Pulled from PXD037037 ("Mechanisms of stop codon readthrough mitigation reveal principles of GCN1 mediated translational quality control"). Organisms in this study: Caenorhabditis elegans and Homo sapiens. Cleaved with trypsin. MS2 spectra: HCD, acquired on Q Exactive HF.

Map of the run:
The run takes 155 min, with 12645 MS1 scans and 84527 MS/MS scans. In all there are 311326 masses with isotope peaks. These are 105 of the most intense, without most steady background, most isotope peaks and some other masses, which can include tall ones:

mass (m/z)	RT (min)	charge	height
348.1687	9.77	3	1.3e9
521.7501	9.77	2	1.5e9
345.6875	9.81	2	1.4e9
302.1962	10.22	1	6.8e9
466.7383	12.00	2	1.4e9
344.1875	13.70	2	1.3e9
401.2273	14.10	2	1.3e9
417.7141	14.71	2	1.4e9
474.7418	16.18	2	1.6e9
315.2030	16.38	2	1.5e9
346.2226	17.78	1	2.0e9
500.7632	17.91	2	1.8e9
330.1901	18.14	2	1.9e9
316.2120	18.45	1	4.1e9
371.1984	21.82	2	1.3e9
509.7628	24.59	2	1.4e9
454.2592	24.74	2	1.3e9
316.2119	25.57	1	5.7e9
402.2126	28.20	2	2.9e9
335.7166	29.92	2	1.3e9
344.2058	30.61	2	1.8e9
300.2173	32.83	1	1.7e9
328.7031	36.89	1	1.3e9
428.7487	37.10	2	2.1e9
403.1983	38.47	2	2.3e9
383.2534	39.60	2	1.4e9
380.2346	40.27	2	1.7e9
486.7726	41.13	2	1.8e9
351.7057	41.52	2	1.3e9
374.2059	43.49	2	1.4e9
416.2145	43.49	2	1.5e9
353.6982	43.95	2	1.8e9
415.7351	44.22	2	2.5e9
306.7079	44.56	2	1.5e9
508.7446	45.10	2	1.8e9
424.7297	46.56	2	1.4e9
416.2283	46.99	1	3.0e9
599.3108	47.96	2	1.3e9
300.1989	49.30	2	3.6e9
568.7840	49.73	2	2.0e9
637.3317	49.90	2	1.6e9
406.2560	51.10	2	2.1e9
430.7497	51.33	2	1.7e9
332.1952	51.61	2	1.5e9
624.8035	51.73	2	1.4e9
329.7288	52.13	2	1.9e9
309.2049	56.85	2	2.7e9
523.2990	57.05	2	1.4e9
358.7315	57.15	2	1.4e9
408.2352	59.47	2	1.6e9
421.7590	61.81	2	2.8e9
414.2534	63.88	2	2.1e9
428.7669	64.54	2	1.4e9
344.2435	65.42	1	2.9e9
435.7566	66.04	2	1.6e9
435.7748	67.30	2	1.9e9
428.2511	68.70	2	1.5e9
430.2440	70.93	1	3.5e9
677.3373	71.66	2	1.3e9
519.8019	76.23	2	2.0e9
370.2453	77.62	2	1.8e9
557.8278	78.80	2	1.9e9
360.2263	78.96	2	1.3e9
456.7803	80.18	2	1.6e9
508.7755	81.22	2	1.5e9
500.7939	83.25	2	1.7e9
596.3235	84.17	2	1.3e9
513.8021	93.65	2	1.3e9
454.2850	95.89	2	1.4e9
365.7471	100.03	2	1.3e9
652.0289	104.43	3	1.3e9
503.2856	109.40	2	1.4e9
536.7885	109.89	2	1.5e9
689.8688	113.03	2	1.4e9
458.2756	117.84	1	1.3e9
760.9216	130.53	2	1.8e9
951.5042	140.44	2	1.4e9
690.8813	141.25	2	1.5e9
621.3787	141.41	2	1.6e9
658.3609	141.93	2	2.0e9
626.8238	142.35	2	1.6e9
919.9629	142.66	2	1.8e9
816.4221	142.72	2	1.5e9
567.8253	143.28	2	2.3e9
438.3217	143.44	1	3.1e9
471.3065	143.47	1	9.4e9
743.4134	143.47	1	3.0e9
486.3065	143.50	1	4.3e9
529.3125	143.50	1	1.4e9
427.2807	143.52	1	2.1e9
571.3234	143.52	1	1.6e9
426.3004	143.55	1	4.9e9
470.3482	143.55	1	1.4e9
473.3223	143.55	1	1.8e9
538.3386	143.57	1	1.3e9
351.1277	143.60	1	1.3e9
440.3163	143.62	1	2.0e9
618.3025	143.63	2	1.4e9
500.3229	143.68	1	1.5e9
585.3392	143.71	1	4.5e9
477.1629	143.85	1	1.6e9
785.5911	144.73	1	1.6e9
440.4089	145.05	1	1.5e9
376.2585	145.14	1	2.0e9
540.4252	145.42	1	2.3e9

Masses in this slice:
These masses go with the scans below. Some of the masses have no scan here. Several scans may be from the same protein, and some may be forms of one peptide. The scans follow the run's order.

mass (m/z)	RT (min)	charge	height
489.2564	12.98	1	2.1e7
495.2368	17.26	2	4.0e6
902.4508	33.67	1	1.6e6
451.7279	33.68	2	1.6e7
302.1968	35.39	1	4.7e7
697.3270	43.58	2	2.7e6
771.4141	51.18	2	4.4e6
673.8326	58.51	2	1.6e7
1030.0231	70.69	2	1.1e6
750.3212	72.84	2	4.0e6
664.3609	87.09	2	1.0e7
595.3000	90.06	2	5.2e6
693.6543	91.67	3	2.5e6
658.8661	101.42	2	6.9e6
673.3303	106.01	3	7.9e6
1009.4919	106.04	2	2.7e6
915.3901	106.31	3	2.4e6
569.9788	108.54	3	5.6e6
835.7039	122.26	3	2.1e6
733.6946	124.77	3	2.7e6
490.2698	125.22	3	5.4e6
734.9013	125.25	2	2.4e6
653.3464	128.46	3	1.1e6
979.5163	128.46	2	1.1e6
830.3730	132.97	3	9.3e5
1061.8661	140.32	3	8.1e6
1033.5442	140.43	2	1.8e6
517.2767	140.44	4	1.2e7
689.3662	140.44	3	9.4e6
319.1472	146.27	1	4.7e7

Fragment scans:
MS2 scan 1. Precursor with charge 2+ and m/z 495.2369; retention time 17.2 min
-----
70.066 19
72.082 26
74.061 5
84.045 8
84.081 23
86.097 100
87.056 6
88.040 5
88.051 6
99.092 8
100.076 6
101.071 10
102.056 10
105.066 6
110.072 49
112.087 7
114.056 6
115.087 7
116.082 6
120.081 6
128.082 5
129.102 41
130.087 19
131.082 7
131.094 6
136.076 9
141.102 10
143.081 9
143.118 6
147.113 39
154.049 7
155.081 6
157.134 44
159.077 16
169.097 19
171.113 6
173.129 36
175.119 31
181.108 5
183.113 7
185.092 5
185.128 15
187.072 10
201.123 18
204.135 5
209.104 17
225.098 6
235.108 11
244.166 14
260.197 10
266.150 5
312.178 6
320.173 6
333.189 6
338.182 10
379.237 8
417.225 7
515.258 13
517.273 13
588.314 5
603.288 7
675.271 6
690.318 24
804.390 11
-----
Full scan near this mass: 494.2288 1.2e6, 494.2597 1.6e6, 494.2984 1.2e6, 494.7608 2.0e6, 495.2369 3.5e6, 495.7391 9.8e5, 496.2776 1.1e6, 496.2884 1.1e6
Peak assignments:
86.097  imm L/I
175.119  y1
690.318  y6
159.077  a2
187.072  b2
101.071  imm Q
84.045  imm Q-17
417.225  y3
603.288  y5
112.087  imm R-17
87.056  imm N
88.040  a1
Best match: DAISADNQR 98%
Protein: Nipped-B-like protein scc-2 (scc-2, Q95XZ5)

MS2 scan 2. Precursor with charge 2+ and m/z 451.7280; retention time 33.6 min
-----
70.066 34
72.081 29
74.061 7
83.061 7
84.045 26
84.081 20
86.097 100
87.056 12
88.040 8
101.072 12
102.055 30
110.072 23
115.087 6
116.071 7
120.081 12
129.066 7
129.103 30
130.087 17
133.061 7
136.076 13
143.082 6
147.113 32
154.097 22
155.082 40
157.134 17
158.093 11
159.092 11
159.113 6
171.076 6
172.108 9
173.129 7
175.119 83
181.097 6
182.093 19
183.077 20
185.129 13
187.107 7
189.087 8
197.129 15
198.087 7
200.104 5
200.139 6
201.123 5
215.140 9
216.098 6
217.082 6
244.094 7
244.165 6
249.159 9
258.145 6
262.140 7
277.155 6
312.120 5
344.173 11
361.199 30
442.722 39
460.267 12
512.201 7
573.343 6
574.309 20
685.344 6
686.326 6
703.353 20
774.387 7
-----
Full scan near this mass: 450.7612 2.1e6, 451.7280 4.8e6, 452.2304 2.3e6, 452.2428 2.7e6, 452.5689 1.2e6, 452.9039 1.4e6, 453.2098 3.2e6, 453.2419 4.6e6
Peak assignments:
175.119  y1
442.722  parent-18(2+)
102.055  imm E
361.199  y2
72.081  imm V
84.045  imm E-18
574.309  y4
183.077  b2-17
703.353  y5
182.093  b2-18
101.072  a1
87.056  imm N
460.267  y3
158.093  y1-17
159.092  imm W
344.173  y2-17
172.108  a2
774.387  y6
686.326  y5-17
685.344  y5-18
312.120  b3-17
200.104  b2
Best match: QAENVWR 99%
Protein: N-alpha-acetyltransferase 16, NatA auxiliary subunit (hpo-29, Q8WTL6)

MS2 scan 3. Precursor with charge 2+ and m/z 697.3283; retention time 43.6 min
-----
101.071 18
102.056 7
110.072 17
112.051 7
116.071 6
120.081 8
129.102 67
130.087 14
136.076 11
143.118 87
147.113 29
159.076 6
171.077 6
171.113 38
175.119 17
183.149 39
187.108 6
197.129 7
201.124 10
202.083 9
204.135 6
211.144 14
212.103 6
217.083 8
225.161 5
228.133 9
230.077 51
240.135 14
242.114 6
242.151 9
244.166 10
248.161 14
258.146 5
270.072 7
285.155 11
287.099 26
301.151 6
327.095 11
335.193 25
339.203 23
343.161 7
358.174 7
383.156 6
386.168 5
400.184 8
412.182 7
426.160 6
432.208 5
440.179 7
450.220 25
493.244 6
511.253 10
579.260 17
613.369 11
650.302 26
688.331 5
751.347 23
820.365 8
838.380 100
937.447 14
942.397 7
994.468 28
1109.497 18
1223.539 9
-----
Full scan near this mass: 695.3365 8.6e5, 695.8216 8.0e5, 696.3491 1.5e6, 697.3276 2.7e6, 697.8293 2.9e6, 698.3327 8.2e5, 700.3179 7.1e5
Peak assignments:
838.380  y8
143.118  a2
129.102  y1-18
230.077  int(ND)
171.113  b2
147.113  y1
994.468  y10
650.302  y6
287.099  int(NDG)
335.193  y3
450.220  y4
751.347  y7
1109.497  y11
579.260  y5
248.161  y2
130.087  y1-17
937.447  y9
285.155  b3
1223.539  y12
228.133  int(LN)
202.083  int(ND-28)
820.365  y8-18
400.184  b4
343.161  int(LND)
440.179  b5-17
102.056  imm E
187.108  int(VS)
383.156  b4-17
386.168  int(NDGV)
432.208  y4-18
Best match: GLNDGVSTAEDSTK 99%
Protein: 2-(3-amino-3-carboxypropyl)histidine synthase subunit 2 (dph-2, Q09454)

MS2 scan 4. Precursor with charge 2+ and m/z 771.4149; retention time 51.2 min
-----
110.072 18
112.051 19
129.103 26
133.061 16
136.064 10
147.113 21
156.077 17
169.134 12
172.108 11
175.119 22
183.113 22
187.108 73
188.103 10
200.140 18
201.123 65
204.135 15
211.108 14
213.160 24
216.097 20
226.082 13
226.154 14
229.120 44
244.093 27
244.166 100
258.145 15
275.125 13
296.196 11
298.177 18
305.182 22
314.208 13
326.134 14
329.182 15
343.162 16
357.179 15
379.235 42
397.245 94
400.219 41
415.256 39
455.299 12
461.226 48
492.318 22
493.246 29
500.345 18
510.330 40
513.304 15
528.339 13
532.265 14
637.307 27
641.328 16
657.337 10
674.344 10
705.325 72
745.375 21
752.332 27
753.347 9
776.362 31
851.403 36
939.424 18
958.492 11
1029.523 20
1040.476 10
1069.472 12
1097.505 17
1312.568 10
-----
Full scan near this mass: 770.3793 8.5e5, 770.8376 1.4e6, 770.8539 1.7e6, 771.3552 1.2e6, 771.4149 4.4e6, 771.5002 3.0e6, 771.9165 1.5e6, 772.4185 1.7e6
Peak assignments:
461.226  y4
400.219  b4
745.375  y8
1029.523  y11
110.072  imm H
156.077  y1
329.182  b3
513.304  b5
532.265  y5
275.125  y2-18
958.492  y10
674.344  y7
Best match: AAK(+58.01)AIANVAAAAPAHH 40%
Protein: ATP synthase subunit e, mitochondrial (CELE_F44E5.1, Q9XU97), if the peptide is right

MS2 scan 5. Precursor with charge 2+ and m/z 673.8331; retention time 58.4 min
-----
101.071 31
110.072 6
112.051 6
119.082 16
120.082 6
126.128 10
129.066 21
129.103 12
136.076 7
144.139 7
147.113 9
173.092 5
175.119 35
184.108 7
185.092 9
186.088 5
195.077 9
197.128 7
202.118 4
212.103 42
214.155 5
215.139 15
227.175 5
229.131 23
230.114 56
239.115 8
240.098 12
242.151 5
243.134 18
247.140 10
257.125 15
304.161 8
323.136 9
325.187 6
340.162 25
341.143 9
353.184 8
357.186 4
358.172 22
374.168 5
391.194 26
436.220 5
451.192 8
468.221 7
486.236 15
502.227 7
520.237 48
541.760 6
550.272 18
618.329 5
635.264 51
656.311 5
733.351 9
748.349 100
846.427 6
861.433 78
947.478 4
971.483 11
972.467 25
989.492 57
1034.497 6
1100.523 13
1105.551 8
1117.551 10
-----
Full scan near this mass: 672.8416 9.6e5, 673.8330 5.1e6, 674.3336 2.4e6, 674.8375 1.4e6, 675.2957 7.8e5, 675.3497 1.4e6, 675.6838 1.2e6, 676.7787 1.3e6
Peak assignments:
748.349  y6
861.433  y7
989.492  y8
230.114  b3
635.264  y5
520.237  y4
212.103  b3-18
175.119  y1
101.071  a2
391.194  y3
340.162  b4-18
972.467  y8-17
229.131  int(QQ-28)
358.172  b4
129.066  b2
550.272  y9-18(2+)
257.125  int(QQ)
486.236  b5
1100.523  y9-17
971.483  y8-18
1117.551  y9
341.143  b4-17
304.161  y2
502.227  y4-18
468.221  b5-18
173.092  int(AT)
242.151  int(QI)
214.155  int(QI-28)
374.168  y3-17
227.175  int(IL)
202.118  a3
Best match: GATQQILDESER 99%
Protein: T-complex protein 1 subunit beta (cct-2, P47207)

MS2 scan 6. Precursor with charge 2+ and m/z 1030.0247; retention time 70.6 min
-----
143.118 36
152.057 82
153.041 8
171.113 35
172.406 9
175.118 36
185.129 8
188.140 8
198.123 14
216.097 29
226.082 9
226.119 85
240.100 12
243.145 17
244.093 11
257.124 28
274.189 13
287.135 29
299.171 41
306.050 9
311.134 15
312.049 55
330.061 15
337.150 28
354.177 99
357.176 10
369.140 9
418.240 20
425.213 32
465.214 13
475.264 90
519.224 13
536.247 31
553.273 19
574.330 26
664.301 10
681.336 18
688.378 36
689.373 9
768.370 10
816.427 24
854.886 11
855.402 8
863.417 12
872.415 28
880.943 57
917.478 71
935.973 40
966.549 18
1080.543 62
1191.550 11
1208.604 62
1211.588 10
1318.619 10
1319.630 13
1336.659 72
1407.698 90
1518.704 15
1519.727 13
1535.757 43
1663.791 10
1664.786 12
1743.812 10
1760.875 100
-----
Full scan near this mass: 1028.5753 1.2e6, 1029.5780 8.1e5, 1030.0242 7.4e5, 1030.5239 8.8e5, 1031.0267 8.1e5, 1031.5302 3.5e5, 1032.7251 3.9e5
Peak assignments:
1760.875  y16
354.177  int(QPQ)
1407.698  y13
475.264  y5
226.119  int(QP)
1336.659  y12
917.478  y9
1208.604  y11
1080.543  y10
880.943  y16(2+)
1535.757  y14
299.171  b3
688.378  y7
175.118  y1
143.118  a2
171.113  b2
425.213  int(PQQA)
872.415  y16-17(2+)
257.124  int(QQ)
574.330  y6
816.427  y8
418.240  y4
553.273  int(PQQAQ)
681.336  int(PQQAQQ)
198.123  int(QP-28)
1319.630  y12-17
274.189  y2
Best match: AVQPQQAQQYTQNVGGSVR 99%
Protein: Protein lin-41 (lin-41, Q9U489)

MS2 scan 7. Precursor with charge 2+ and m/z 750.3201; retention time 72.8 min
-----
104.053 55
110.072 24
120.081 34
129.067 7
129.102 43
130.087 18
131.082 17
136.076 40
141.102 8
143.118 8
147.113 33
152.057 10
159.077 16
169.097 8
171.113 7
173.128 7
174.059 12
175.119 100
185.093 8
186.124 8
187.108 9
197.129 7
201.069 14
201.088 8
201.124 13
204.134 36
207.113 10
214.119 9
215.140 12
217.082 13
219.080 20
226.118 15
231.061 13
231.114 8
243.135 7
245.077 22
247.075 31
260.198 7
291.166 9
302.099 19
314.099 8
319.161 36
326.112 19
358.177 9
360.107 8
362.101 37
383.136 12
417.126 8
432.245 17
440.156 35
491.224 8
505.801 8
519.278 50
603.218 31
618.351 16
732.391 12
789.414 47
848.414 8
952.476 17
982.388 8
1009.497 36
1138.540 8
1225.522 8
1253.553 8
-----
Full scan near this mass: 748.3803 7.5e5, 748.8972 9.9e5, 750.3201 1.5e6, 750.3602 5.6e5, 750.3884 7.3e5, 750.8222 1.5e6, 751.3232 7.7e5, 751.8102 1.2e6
Peak assignments:
104.053  imm M
519.278  y5
789.414  y8
129.102  y1-18
136.076  imm Y
362.101  b3
1009.497  y10
319.161  y3
204.134  y2
147.113  y1
247.075  b2
245.077  int(DE)
219.080  a2
302.099  int(DEG)
130.087  y1-17
432.245  y4
952.476  y9
618.351  y6
217.082  int(DE-28)
231.061  int(DD)
201.124  int(SL)
732.391  y7
187.108  y2-17
214.119  int(NV)
417.126  int(DDEG)
1253.553  y12
1138.540  y11
360.107  int(DDE)
186.124  y2-18
173.128  int(SL-28)
Best match: MDDEGYGNVSLDGK 99%
Protein: N-alpha-acetyltransferase 16, NatA auxiliary subunit (hpo-29, Q8WTL6)

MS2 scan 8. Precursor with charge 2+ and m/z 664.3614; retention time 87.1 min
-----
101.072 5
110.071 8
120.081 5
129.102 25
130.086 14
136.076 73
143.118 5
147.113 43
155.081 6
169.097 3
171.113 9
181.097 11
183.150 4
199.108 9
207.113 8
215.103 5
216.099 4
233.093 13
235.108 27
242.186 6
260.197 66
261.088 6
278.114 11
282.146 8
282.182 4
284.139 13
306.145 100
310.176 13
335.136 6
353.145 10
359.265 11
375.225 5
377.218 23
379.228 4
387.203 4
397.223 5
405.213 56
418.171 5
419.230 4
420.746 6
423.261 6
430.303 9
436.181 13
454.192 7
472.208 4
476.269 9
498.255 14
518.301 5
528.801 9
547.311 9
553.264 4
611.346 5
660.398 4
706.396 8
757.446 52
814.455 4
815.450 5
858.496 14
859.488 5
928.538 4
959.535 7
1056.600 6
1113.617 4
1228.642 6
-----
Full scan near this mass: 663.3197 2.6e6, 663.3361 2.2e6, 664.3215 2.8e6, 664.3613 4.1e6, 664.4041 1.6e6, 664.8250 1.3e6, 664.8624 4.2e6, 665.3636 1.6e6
Peak assignments: nothing assigned
Best match: no peptide assigned

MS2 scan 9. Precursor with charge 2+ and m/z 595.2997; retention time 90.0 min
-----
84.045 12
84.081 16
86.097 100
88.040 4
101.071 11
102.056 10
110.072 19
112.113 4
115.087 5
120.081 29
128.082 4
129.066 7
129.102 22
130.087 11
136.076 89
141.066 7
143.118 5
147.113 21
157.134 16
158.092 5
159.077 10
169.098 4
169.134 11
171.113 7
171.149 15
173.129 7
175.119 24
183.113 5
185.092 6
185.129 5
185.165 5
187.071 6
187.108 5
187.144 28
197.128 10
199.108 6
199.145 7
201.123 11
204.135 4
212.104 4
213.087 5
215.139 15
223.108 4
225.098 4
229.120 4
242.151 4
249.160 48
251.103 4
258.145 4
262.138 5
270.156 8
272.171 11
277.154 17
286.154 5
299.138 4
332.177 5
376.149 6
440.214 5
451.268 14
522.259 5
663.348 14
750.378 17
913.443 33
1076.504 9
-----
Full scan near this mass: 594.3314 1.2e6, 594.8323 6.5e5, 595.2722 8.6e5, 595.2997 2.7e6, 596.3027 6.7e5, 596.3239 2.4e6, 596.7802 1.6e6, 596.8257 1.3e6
Peak assignments:
86.097  imm L/I
136.076  imm Y
249.160  a2
913.443  y7
175.119  y1
750.378  y6
277.154  b2
663.348  y5
451.268  y3
1076.504  y8
185.092  int(SP)
376.149  int(PDY)
158.092  y1-17
440.214  b3
332.177  y5(2+)
213.087  int(PD)
251.103  int(YS)
88.040  imm D
223.108  int(YS-28)
Best match: IYYSPDYLR 99%
Protein: Protein kinase domain-containing protein (kin-36, O44561)

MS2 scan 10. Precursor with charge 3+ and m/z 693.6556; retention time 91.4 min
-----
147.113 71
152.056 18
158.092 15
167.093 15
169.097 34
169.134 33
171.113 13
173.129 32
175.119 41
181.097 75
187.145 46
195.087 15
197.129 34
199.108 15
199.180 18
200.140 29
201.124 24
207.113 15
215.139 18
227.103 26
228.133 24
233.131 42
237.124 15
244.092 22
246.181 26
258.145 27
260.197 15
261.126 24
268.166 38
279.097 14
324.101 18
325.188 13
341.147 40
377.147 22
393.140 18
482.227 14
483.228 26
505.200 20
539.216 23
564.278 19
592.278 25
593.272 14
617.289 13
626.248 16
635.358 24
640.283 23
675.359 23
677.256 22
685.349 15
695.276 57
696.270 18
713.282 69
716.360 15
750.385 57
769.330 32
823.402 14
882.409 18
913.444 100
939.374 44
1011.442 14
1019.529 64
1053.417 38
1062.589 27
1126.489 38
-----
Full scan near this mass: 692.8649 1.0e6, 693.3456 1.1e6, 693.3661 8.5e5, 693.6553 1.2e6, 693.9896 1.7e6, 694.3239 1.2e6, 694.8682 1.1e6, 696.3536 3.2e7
Peak assignments:
913.444  y7
147.113  y1
713.282  b7
695.276  b7-18
750.385  y6
939.374  b9
341.147  int(PEN)
1053.417  b10
246.181  y2
635.358  y5
539.216  b5
377.147  int(DNF)
505.200  int(DNFQ)
696.270  b7-17
393.140  int(YDN)
626.248  b6
158.092  a2
617.289  int(PENIY)
Best match: NADHTSSPENIYDNFQVK 99%
Protein: ABC transporter ced-7 (ced-7, P34358)

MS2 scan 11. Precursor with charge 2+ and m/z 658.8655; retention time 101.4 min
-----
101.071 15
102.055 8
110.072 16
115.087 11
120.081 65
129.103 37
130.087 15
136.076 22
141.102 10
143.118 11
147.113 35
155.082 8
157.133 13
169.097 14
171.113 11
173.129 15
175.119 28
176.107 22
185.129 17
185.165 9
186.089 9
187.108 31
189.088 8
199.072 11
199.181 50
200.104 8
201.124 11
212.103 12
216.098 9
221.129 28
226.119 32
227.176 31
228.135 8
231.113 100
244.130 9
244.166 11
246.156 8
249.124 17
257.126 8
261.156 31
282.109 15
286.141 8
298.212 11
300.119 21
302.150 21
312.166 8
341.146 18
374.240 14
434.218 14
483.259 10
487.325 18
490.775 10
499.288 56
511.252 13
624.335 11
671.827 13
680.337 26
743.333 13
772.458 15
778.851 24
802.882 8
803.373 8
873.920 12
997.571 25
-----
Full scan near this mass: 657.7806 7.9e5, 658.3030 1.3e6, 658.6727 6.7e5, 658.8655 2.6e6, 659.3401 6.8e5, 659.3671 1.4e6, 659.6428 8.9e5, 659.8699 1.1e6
Peak assignments:
231.113  b2-18
120.081  imm F
499.288  y9(2+)
129.103  y1-18
147.113  y1
261.156  y2
221.129  a2
997.571  y9
302.150  b3-18
341.146  int(PQD)
487.325  y4
249.124  b2
130.087  y1-17
772.458  y7
101.071  imm Q
374.240  y3
511.252  int(PQDGI)
624.335  int(PQDGIL)
490.775  y9-17(2+)
244.130  y2-17
286.141  int(DGI)
Best match: FTAPQDGILLNK 99%
Protein: Protein lin-41 (lin-41, Q9U489)

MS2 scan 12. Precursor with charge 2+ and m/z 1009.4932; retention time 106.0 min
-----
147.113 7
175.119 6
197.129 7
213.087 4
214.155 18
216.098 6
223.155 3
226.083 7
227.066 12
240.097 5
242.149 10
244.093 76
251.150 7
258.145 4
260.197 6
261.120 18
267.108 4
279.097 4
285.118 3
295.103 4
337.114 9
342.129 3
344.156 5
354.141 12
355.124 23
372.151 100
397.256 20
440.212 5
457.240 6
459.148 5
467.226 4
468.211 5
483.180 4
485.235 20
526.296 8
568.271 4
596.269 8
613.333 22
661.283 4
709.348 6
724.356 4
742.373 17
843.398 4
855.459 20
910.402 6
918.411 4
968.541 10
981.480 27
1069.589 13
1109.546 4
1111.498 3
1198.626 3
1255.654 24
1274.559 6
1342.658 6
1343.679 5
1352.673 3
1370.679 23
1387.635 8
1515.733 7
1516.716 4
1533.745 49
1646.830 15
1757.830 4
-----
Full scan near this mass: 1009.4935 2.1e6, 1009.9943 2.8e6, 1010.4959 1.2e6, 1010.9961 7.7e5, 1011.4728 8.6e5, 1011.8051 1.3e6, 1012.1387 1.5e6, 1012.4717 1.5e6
Peak assignments:
372.151  b3
244.093  b2
1533.745  y13
1255.654  y11
1370.679  y12
355.124  b3-17
613.333  y5
485.235  b4
397.256  y3
855.459  y7
214.155  int(QI-28)
742.373  y6
1646.830  y14
1069.589  y9
227.066  b2-17
354.141  b3-18
968.541  y8
242.149  int(QI)
1387.635  b12-18
526.296  y4
251.150  int(HL)
147.113  y1
226.083  b2-18
1515.733  y13-18
216.098  a2
457.240  a4
260.197  y2
344.156  a3
468.211  b4-17
1516.716  y13-17
483.180  int(ESEH)
724.356  y6-18
467.226  b4-18
279.097  int(YD)
267.108  int(EH)
1198.626  y10
1352.673  y12-18
223.155  int(HL-28)
Best match: DQQIYDGETIIESEHLK 99%
Protein: Protein kinase domain-containing protein (kin-36, O44561)

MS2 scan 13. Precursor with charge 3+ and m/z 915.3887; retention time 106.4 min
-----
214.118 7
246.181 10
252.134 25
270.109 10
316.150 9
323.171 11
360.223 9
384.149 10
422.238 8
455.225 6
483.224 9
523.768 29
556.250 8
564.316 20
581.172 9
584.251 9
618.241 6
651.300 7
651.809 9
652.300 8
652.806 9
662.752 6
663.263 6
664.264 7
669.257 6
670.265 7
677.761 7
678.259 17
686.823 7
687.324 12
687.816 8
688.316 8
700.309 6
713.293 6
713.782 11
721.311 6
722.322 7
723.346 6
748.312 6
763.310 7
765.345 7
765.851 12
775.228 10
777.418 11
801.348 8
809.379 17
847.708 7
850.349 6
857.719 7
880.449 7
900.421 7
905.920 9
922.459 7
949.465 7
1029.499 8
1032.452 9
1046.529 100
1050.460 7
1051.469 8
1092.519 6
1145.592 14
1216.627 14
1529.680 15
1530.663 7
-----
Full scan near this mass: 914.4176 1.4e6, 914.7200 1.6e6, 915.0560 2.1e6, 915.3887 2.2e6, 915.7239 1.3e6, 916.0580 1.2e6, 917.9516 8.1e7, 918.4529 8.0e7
Peak assignments: nothing assigned
Best match: unassigned

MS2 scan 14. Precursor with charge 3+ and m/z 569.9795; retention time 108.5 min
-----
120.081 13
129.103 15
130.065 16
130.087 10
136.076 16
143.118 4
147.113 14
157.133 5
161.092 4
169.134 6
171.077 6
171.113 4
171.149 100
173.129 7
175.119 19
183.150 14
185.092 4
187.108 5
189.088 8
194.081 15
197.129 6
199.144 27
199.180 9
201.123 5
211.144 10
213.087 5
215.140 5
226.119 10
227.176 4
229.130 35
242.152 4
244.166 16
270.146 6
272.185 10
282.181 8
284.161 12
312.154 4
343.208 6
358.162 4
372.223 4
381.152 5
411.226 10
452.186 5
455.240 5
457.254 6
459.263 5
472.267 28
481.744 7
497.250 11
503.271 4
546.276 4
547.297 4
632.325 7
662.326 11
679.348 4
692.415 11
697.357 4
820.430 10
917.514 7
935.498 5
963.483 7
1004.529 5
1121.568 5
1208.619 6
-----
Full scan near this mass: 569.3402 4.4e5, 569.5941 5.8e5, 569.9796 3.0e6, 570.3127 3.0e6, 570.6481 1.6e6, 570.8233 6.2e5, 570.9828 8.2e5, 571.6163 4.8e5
Peak assignments: nothing assigned
Best match: unidentified

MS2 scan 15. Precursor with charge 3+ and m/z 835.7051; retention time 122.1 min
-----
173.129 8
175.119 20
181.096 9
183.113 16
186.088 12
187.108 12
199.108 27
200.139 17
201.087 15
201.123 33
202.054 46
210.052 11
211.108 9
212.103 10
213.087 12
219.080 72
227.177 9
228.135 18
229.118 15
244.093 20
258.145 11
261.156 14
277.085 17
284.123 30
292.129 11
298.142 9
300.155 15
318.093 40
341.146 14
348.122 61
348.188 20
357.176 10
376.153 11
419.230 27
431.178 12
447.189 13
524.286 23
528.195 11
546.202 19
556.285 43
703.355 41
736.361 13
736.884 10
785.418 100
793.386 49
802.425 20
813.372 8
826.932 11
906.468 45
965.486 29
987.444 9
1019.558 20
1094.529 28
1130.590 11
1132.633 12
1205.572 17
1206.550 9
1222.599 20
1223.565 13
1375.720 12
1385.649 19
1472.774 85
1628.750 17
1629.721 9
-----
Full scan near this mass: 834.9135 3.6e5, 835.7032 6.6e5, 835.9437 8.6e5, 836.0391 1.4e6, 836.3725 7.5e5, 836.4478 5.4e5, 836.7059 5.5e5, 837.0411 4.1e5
Peak assignments:
219.080  b2
348.122  b3
556.285  y5
703.355  y6
318.093  int(SDD)
284.123  b3-64
965.486  y8
1094.529  y9
419.230  y4
802.425  y7
348.188  y3
1222.599  y10
1385.649  y11
1205.572  y10-17
1628.750  y13
261.156  y2
447.189  b4
431.178  int(EVSD)
376.153  int(M(+15.99)EV)
357.176  int(IDQ)
Best match: AM(+15.99)EVSDDIDQYQEYVFHASNK 99%
Protein: Peptidase_M13 domain-containing protein (CELE_F42G10.1, Q09393)
Probable second peptide in the scan: TPPGGELIIGPDVSYR (2+), giving y1 175.119, b2 199.108, y4 524.286, y6 736.361, y7 793.386, y8 906.468, y9 1019.558, y10 1132.633, y13 1375.720, y14 1472.774

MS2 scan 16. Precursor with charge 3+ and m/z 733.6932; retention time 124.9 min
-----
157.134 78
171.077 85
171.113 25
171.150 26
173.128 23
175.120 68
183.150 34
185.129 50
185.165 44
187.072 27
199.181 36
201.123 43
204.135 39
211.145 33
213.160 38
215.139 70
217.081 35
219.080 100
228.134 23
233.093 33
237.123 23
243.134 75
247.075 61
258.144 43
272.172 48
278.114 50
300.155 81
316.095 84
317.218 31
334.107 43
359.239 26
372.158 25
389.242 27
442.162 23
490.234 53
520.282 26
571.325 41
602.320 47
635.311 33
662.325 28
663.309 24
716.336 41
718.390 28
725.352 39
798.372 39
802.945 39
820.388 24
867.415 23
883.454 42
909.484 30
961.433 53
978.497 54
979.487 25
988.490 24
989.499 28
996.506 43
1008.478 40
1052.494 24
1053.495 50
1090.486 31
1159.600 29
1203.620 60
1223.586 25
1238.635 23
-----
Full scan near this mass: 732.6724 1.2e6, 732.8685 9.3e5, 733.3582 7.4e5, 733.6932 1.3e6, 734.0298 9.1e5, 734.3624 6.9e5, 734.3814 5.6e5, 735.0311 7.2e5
Peak assignments:
157.134  a2
978.497  b9-18
961.433  y7
185.129  b2
996.506  b9
258.144  y2-18
798.372  y6
635.311  y5
1090.486  y8
909.484  b8
389.242  y3
520.282  y4
979.487  b9-17
442.162  int(YYD)
1238.635  b11
Best match: ALIERNPDSLEYYDMLEK 99%
Protein: N-alpha-acetyltransferase 16, NatA auxiliary subunit (hpo-29, Q8WTL6)
Probable second peptide in the scan: IEGLGEM(+15.99)FPDALR (2+), giving y1 175.120, b2 243.134, b3 300.155, y3 359.239, y5 571.325, y6 718.390

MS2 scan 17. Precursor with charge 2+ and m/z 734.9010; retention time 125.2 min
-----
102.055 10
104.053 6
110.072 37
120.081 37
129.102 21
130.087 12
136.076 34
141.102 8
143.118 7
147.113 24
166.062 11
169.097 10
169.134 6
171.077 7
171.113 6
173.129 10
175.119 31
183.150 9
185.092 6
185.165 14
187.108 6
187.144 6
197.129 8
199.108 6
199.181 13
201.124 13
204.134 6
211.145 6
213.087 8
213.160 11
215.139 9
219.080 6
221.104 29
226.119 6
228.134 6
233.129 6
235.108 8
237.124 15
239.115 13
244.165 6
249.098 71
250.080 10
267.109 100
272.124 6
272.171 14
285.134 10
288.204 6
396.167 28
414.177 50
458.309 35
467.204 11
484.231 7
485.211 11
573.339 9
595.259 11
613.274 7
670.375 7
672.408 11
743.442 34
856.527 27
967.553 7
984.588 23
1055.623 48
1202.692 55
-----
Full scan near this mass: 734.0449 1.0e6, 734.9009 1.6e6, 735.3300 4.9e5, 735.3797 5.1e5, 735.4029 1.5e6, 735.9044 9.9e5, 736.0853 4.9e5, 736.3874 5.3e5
Peak assignments:
267.109  b2
249.098  b2-18
1202.692  y11
414.177  b3
1055.623  y10
120.081  imm F
110.072  imm H
458.309  y4
743.442  y7
175.119  y1
396.167  b3-18
856.527  y8
984.588  y9
185.165  int(VL-28)
239.115  a2
467.204  b4-18
672.408  y6
213.160  int(VL)
485.211  b4
595.259  b5-18
285.134  int(HF)
102.055  a1
573.339  y5
967.553  y9-17
484.231  int(HFAQ)
143.118  int(AV-28)
613.274  b5
670.375  y12(2+)
171.113  int(AV)
288.204  y2
Best match: EHFAQLAVDAVLR 99%
Protein: T-complex protein 1 subunit beta (cct-2, P47207)

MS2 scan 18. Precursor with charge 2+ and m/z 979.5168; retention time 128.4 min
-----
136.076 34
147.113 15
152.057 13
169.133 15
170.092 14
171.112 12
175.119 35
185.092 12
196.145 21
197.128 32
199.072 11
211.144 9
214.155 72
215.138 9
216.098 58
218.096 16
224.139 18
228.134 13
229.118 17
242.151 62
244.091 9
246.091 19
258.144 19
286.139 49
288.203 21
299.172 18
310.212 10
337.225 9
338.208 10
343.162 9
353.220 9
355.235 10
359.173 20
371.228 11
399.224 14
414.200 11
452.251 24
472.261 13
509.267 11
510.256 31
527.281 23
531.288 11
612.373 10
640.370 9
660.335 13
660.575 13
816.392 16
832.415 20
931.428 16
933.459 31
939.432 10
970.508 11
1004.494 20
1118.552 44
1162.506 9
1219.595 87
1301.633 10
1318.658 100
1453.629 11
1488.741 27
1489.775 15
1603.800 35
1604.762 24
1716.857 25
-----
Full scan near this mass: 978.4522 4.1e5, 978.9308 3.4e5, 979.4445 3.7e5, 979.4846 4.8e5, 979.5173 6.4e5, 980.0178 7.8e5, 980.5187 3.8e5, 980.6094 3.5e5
Peak assignments:
1318.658  y12
1219.595  y11
214.155  a2
242.151  b2
216.098  int(TN)
286.139  int(IDG)
1118.552  y10
1603.800  y15
175.119  y1
933.459  y8
510.256  b5-17
1488.741  y14
1716.857  y16
452.251  b4-18
527.281  b5
288.203  y2
832.415  y7
1004.494  y9
224.139  b2-18
229.118  int(ID)
399.224  int(IIDG)
660.335  y5
171.112  int(GI)
509.267  b5-18
970.508  parent-18(2+)
371.228  int(GIVT)
531.288  y4
1301.633  y12-17
612.373  a6
355.235  b3
338.208  b3-17
244.091  int(EN)
337.225  b3-18
640.370  b6
Best match: QIIDGIVTNATTAENEIR 99%
Protein: Protein lin-41 (lin-41, Q9U489)

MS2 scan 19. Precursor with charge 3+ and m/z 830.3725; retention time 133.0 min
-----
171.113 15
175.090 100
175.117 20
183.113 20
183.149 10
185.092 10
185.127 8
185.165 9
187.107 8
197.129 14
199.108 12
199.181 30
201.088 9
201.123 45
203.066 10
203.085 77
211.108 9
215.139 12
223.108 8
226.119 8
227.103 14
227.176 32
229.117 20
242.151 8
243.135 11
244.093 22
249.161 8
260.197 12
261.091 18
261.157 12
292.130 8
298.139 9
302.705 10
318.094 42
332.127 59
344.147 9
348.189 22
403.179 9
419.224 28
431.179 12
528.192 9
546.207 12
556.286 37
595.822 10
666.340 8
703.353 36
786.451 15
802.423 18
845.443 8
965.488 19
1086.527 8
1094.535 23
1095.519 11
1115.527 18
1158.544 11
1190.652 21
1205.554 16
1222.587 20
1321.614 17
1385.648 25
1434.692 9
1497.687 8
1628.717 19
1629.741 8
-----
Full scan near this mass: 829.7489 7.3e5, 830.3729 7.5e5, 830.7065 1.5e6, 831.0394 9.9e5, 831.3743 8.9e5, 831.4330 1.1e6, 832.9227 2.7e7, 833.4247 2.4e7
Against scan 15, the neutral mass is about 16.00 Da lighter. Recurring here: scan 15's y5, y6, y7, y8, y9, y10, y11 and y13. Moved by the same mass: that scan's b2 to 203.085, b3 to 332.127.
Peak assignments:
175.090  a2
203.085  b2
332.127  b3
201.123  int(EV-28)
318.094  int(SDD)
556.286  y5
703.353  y6
419.224  y4
1385.648  y11
1094.535  y9
244.093  int(DQ)
348.189  y3
229.117  int(EV)
1222.587  y10
965.488  y8
1628.717  y13
261.091  int(ME)
802.423  y7
1205.554  y10-17
261.157  y2
431.179  int(EVSD)
203.066  int(SD)
211.108  int(EV-18)
344.147  int(DDI)
292.130  int(QY)
187.107  int(VS)
Best match: AMEVSDDIDQYQEYVFHASNK 99%
Protein: Peptidase_M13 domain-containing protein (CELE_F42G10.1, Q09393)

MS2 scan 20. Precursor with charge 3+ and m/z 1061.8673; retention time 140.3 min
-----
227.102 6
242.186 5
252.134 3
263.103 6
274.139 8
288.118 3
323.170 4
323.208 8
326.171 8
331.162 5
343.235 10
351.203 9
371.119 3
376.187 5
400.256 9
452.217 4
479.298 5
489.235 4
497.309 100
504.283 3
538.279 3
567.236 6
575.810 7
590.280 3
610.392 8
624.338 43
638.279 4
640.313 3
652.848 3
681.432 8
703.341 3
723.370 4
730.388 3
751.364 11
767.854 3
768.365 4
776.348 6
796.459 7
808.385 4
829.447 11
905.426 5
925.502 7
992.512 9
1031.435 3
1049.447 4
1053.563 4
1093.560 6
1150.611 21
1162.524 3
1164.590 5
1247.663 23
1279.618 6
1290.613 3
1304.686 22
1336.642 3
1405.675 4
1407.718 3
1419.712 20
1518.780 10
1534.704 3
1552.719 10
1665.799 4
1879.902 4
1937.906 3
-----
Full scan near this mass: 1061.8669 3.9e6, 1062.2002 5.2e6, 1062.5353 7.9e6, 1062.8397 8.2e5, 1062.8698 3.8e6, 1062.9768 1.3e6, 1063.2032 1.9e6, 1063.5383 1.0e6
Peak assignments:
497.309  y5
624.338  y12(2+)
1247.663  y12
1304.686  y13
1150.611  y11
1419.712  y14
829.447  b7
1552.719  b14
1518.780  y15
343.235  y3
992.512  b8
351.203  int(PGPV)
400.256  y4
681.432  y7
610.392  y6
326.171  int(PEV)
575.810  y11(2+)
925.502  y9
796.459  y8
263.103  b2
227.102  int(PE)
1093.560  b9
1279.618  b11
1164.590  b10
242.186  int(LK)
376.187  b3
323.170  int(PPQ)
638.279  int(PPQEDA)
489.235  int(PEVY)
1053.563  y10
452.217  int(PPQE)
1879.902  b17
1665.799  b15
1405.675  b13-18
1336.642  b12
767.854  b14-18(2+)
538.279  b9-18(2+)
252.134  int(GPP)
640.313  b11(2+)
652.848  y13(2+)
288.118  int(TAD)
504.283  b4
590.280  int(PEVYT)
703.341  b13-18(2+)
1534.704  b14-18
Best match: FDLKPEVYTADGSEIVDGPPQEDALPGPVK 99%
Protein: Protein kinase domain-containing protein (kin-36, O44561)

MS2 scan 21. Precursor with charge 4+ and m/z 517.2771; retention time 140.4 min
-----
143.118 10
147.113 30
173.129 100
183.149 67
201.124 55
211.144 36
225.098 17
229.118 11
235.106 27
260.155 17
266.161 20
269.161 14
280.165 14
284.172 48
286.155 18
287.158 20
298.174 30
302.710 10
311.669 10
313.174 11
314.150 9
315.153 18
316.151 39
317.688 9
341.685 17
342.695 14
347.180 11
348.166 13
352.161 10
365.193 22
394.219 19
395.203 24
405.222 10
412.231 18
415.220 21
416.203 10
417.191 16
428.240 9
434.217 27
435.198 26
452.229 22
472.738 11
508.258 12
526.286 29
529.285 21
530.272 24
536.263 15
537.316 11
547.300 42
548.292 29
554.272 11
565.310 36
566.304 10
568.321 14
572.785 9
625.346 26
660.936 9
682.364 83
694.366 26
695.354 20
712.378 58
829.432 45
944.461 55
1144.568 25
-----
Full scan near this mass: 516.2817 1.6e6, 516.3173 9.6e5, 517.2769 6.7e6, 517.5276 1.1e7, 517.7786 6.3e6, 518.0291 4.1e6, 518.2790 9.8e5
Peak assignments:
173.129  int(SL-28)
682.364  y7
183.149  int(PL-28)
712.378  b6
201.124  int(SL)
944.461  y9
284.172  y2
829.432  y8
547.300  b5-18
316.151  int(SLD)
565.310  b5
211.144  int(PL)
147.113  y1
298.174  int(PLS)
526.286  int(PLSLD)
434.217  b4-18
625.346  y6
694.366  b6-18
435.198  b4-17
1144.568  y11
395.203  y3-17
365.193  b3
452.229  b4
415.220  y8(2+)
695.354  b6-17
266.161  y2-18
394.219  y3-18
412.231  y3
341.685  y7(2+)
225.098  int(HS)
568.321  y5
280.165  int(PLS-18)
348.166  b3-17
313.174  y6(2+)
347.180  b3-18
537.316  a5
472.738  y9(2+)
229.118  int(LD)
405.222  b7(2+)
Best match: QVHSLFPLSLDFGGGVQHK 99%
Protein: N-alpha-acetyltransferase 16, NatA auxiliary subunit (hpo-29, Q8WTL6)

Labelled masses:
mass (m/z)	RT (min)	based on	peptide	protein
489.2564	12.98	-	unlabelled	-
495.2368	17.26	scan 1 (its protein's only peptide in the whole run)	DAISADNQR	scc-2 (rests on one peptide)
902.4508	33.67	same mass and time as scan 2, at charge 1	QAENVWR	hpo-29
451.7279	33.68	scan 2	QAENVWR	hpo-29
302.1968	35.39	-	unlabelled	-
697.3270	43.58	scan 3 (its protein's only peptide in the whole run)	GLNDGVSTAEDSTK	dph-2 (rests on one peptide)
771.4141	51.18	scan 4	AAK(+58.01)AIANVAAAAPAHH (only a guess)	ATP synthase subunit e, mitochondrial (Q9XU97), if the peptide is right
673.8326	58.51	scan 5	GATQQILDESER	cct-2
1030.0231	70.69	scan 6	AVQPQQAQQYTQNVGGSVR	lin-41
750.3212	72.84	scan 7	MDDEGYGNVSLDGK	hpo-29
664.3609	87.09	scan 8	unlabelled	-
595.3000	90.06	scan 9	IYYSPDYLR	kin-36
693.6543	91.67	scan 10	NADHTSSPENIYDNFQVK	ced-7
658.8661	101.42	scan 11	FTAPQDGILLNK	lin-41
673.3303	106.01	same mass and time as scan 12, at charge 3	DQQIYDGETIIESEHLK	kin-36
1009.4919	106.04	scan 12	DQQIYDGETIIESEHLK	kin-36
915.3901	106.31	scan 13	unlabelled	-
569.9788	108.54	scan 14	unlabelled	-
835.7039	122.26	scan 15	AM(+15.99)EVSDDIDQYQEYVFHASNK	Peptidase_M13 domain-containing protein (Q09393)
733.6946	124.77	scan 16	ALIERNPDSLEYYDMLEK	hpo-29
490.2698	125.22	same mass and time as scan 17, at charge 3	EHFAQLAVDAVLR	cct-2
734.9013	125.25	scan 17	EHFAQLAVDAVLR	cct-2
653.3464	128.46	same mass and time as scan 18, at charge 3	QIIDGIVTNATTAENEIR	lin-41
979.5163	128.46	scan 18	QIIDGIVTNATTAENEIR	lin-41
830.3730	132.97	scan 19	AMEVSDDIDQYQEYVFHASNK	Peptidase_M13 domain-containing protein (Q09393)
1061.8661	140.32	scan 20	FDLKPEVYTADGSEIVDGPPQEDALPGPVK	kin-36
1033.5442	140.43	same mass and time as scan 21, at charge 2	QVHSLFPLSLDFGGGVQHK	hpo-29
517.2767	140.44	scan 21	QVHSLFPLSLDFGGGVQHK	hpo-29
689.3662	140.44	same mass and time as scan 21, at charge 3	QVHSLFPLSLDFGGGVQHK	hpo-29
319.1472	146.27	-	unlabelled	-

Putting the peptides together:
- Scans 2, 7, 16 and 21: 4 peptides of N-alpha-acetyltransferase 16, NatA auxiliary subunit (hpo-29, Q8WTL6). These scans cover residues 247-271, 359-372 and 822-840 of its 852 residues.
- Scans 5 and 17: 2 peptides of T-complex protein 1 subunit beta (cct-2, P47207). These scans cover residues 171-183 and 371-382 of its 529 residues.
- Scans 6, 11 and 18: 3 peptides of Protein lin-41 (lin-41, Q9U489). These scans cover residues 423-441, 546-563 and 671-682 of its 1147 residues.
- Scans 9, 12 and 20: 3 peptides of Protein kinase domain-containing protein (kin-36, O44561). These scans cover residues 262-308 and 482-490 of its 553 residues.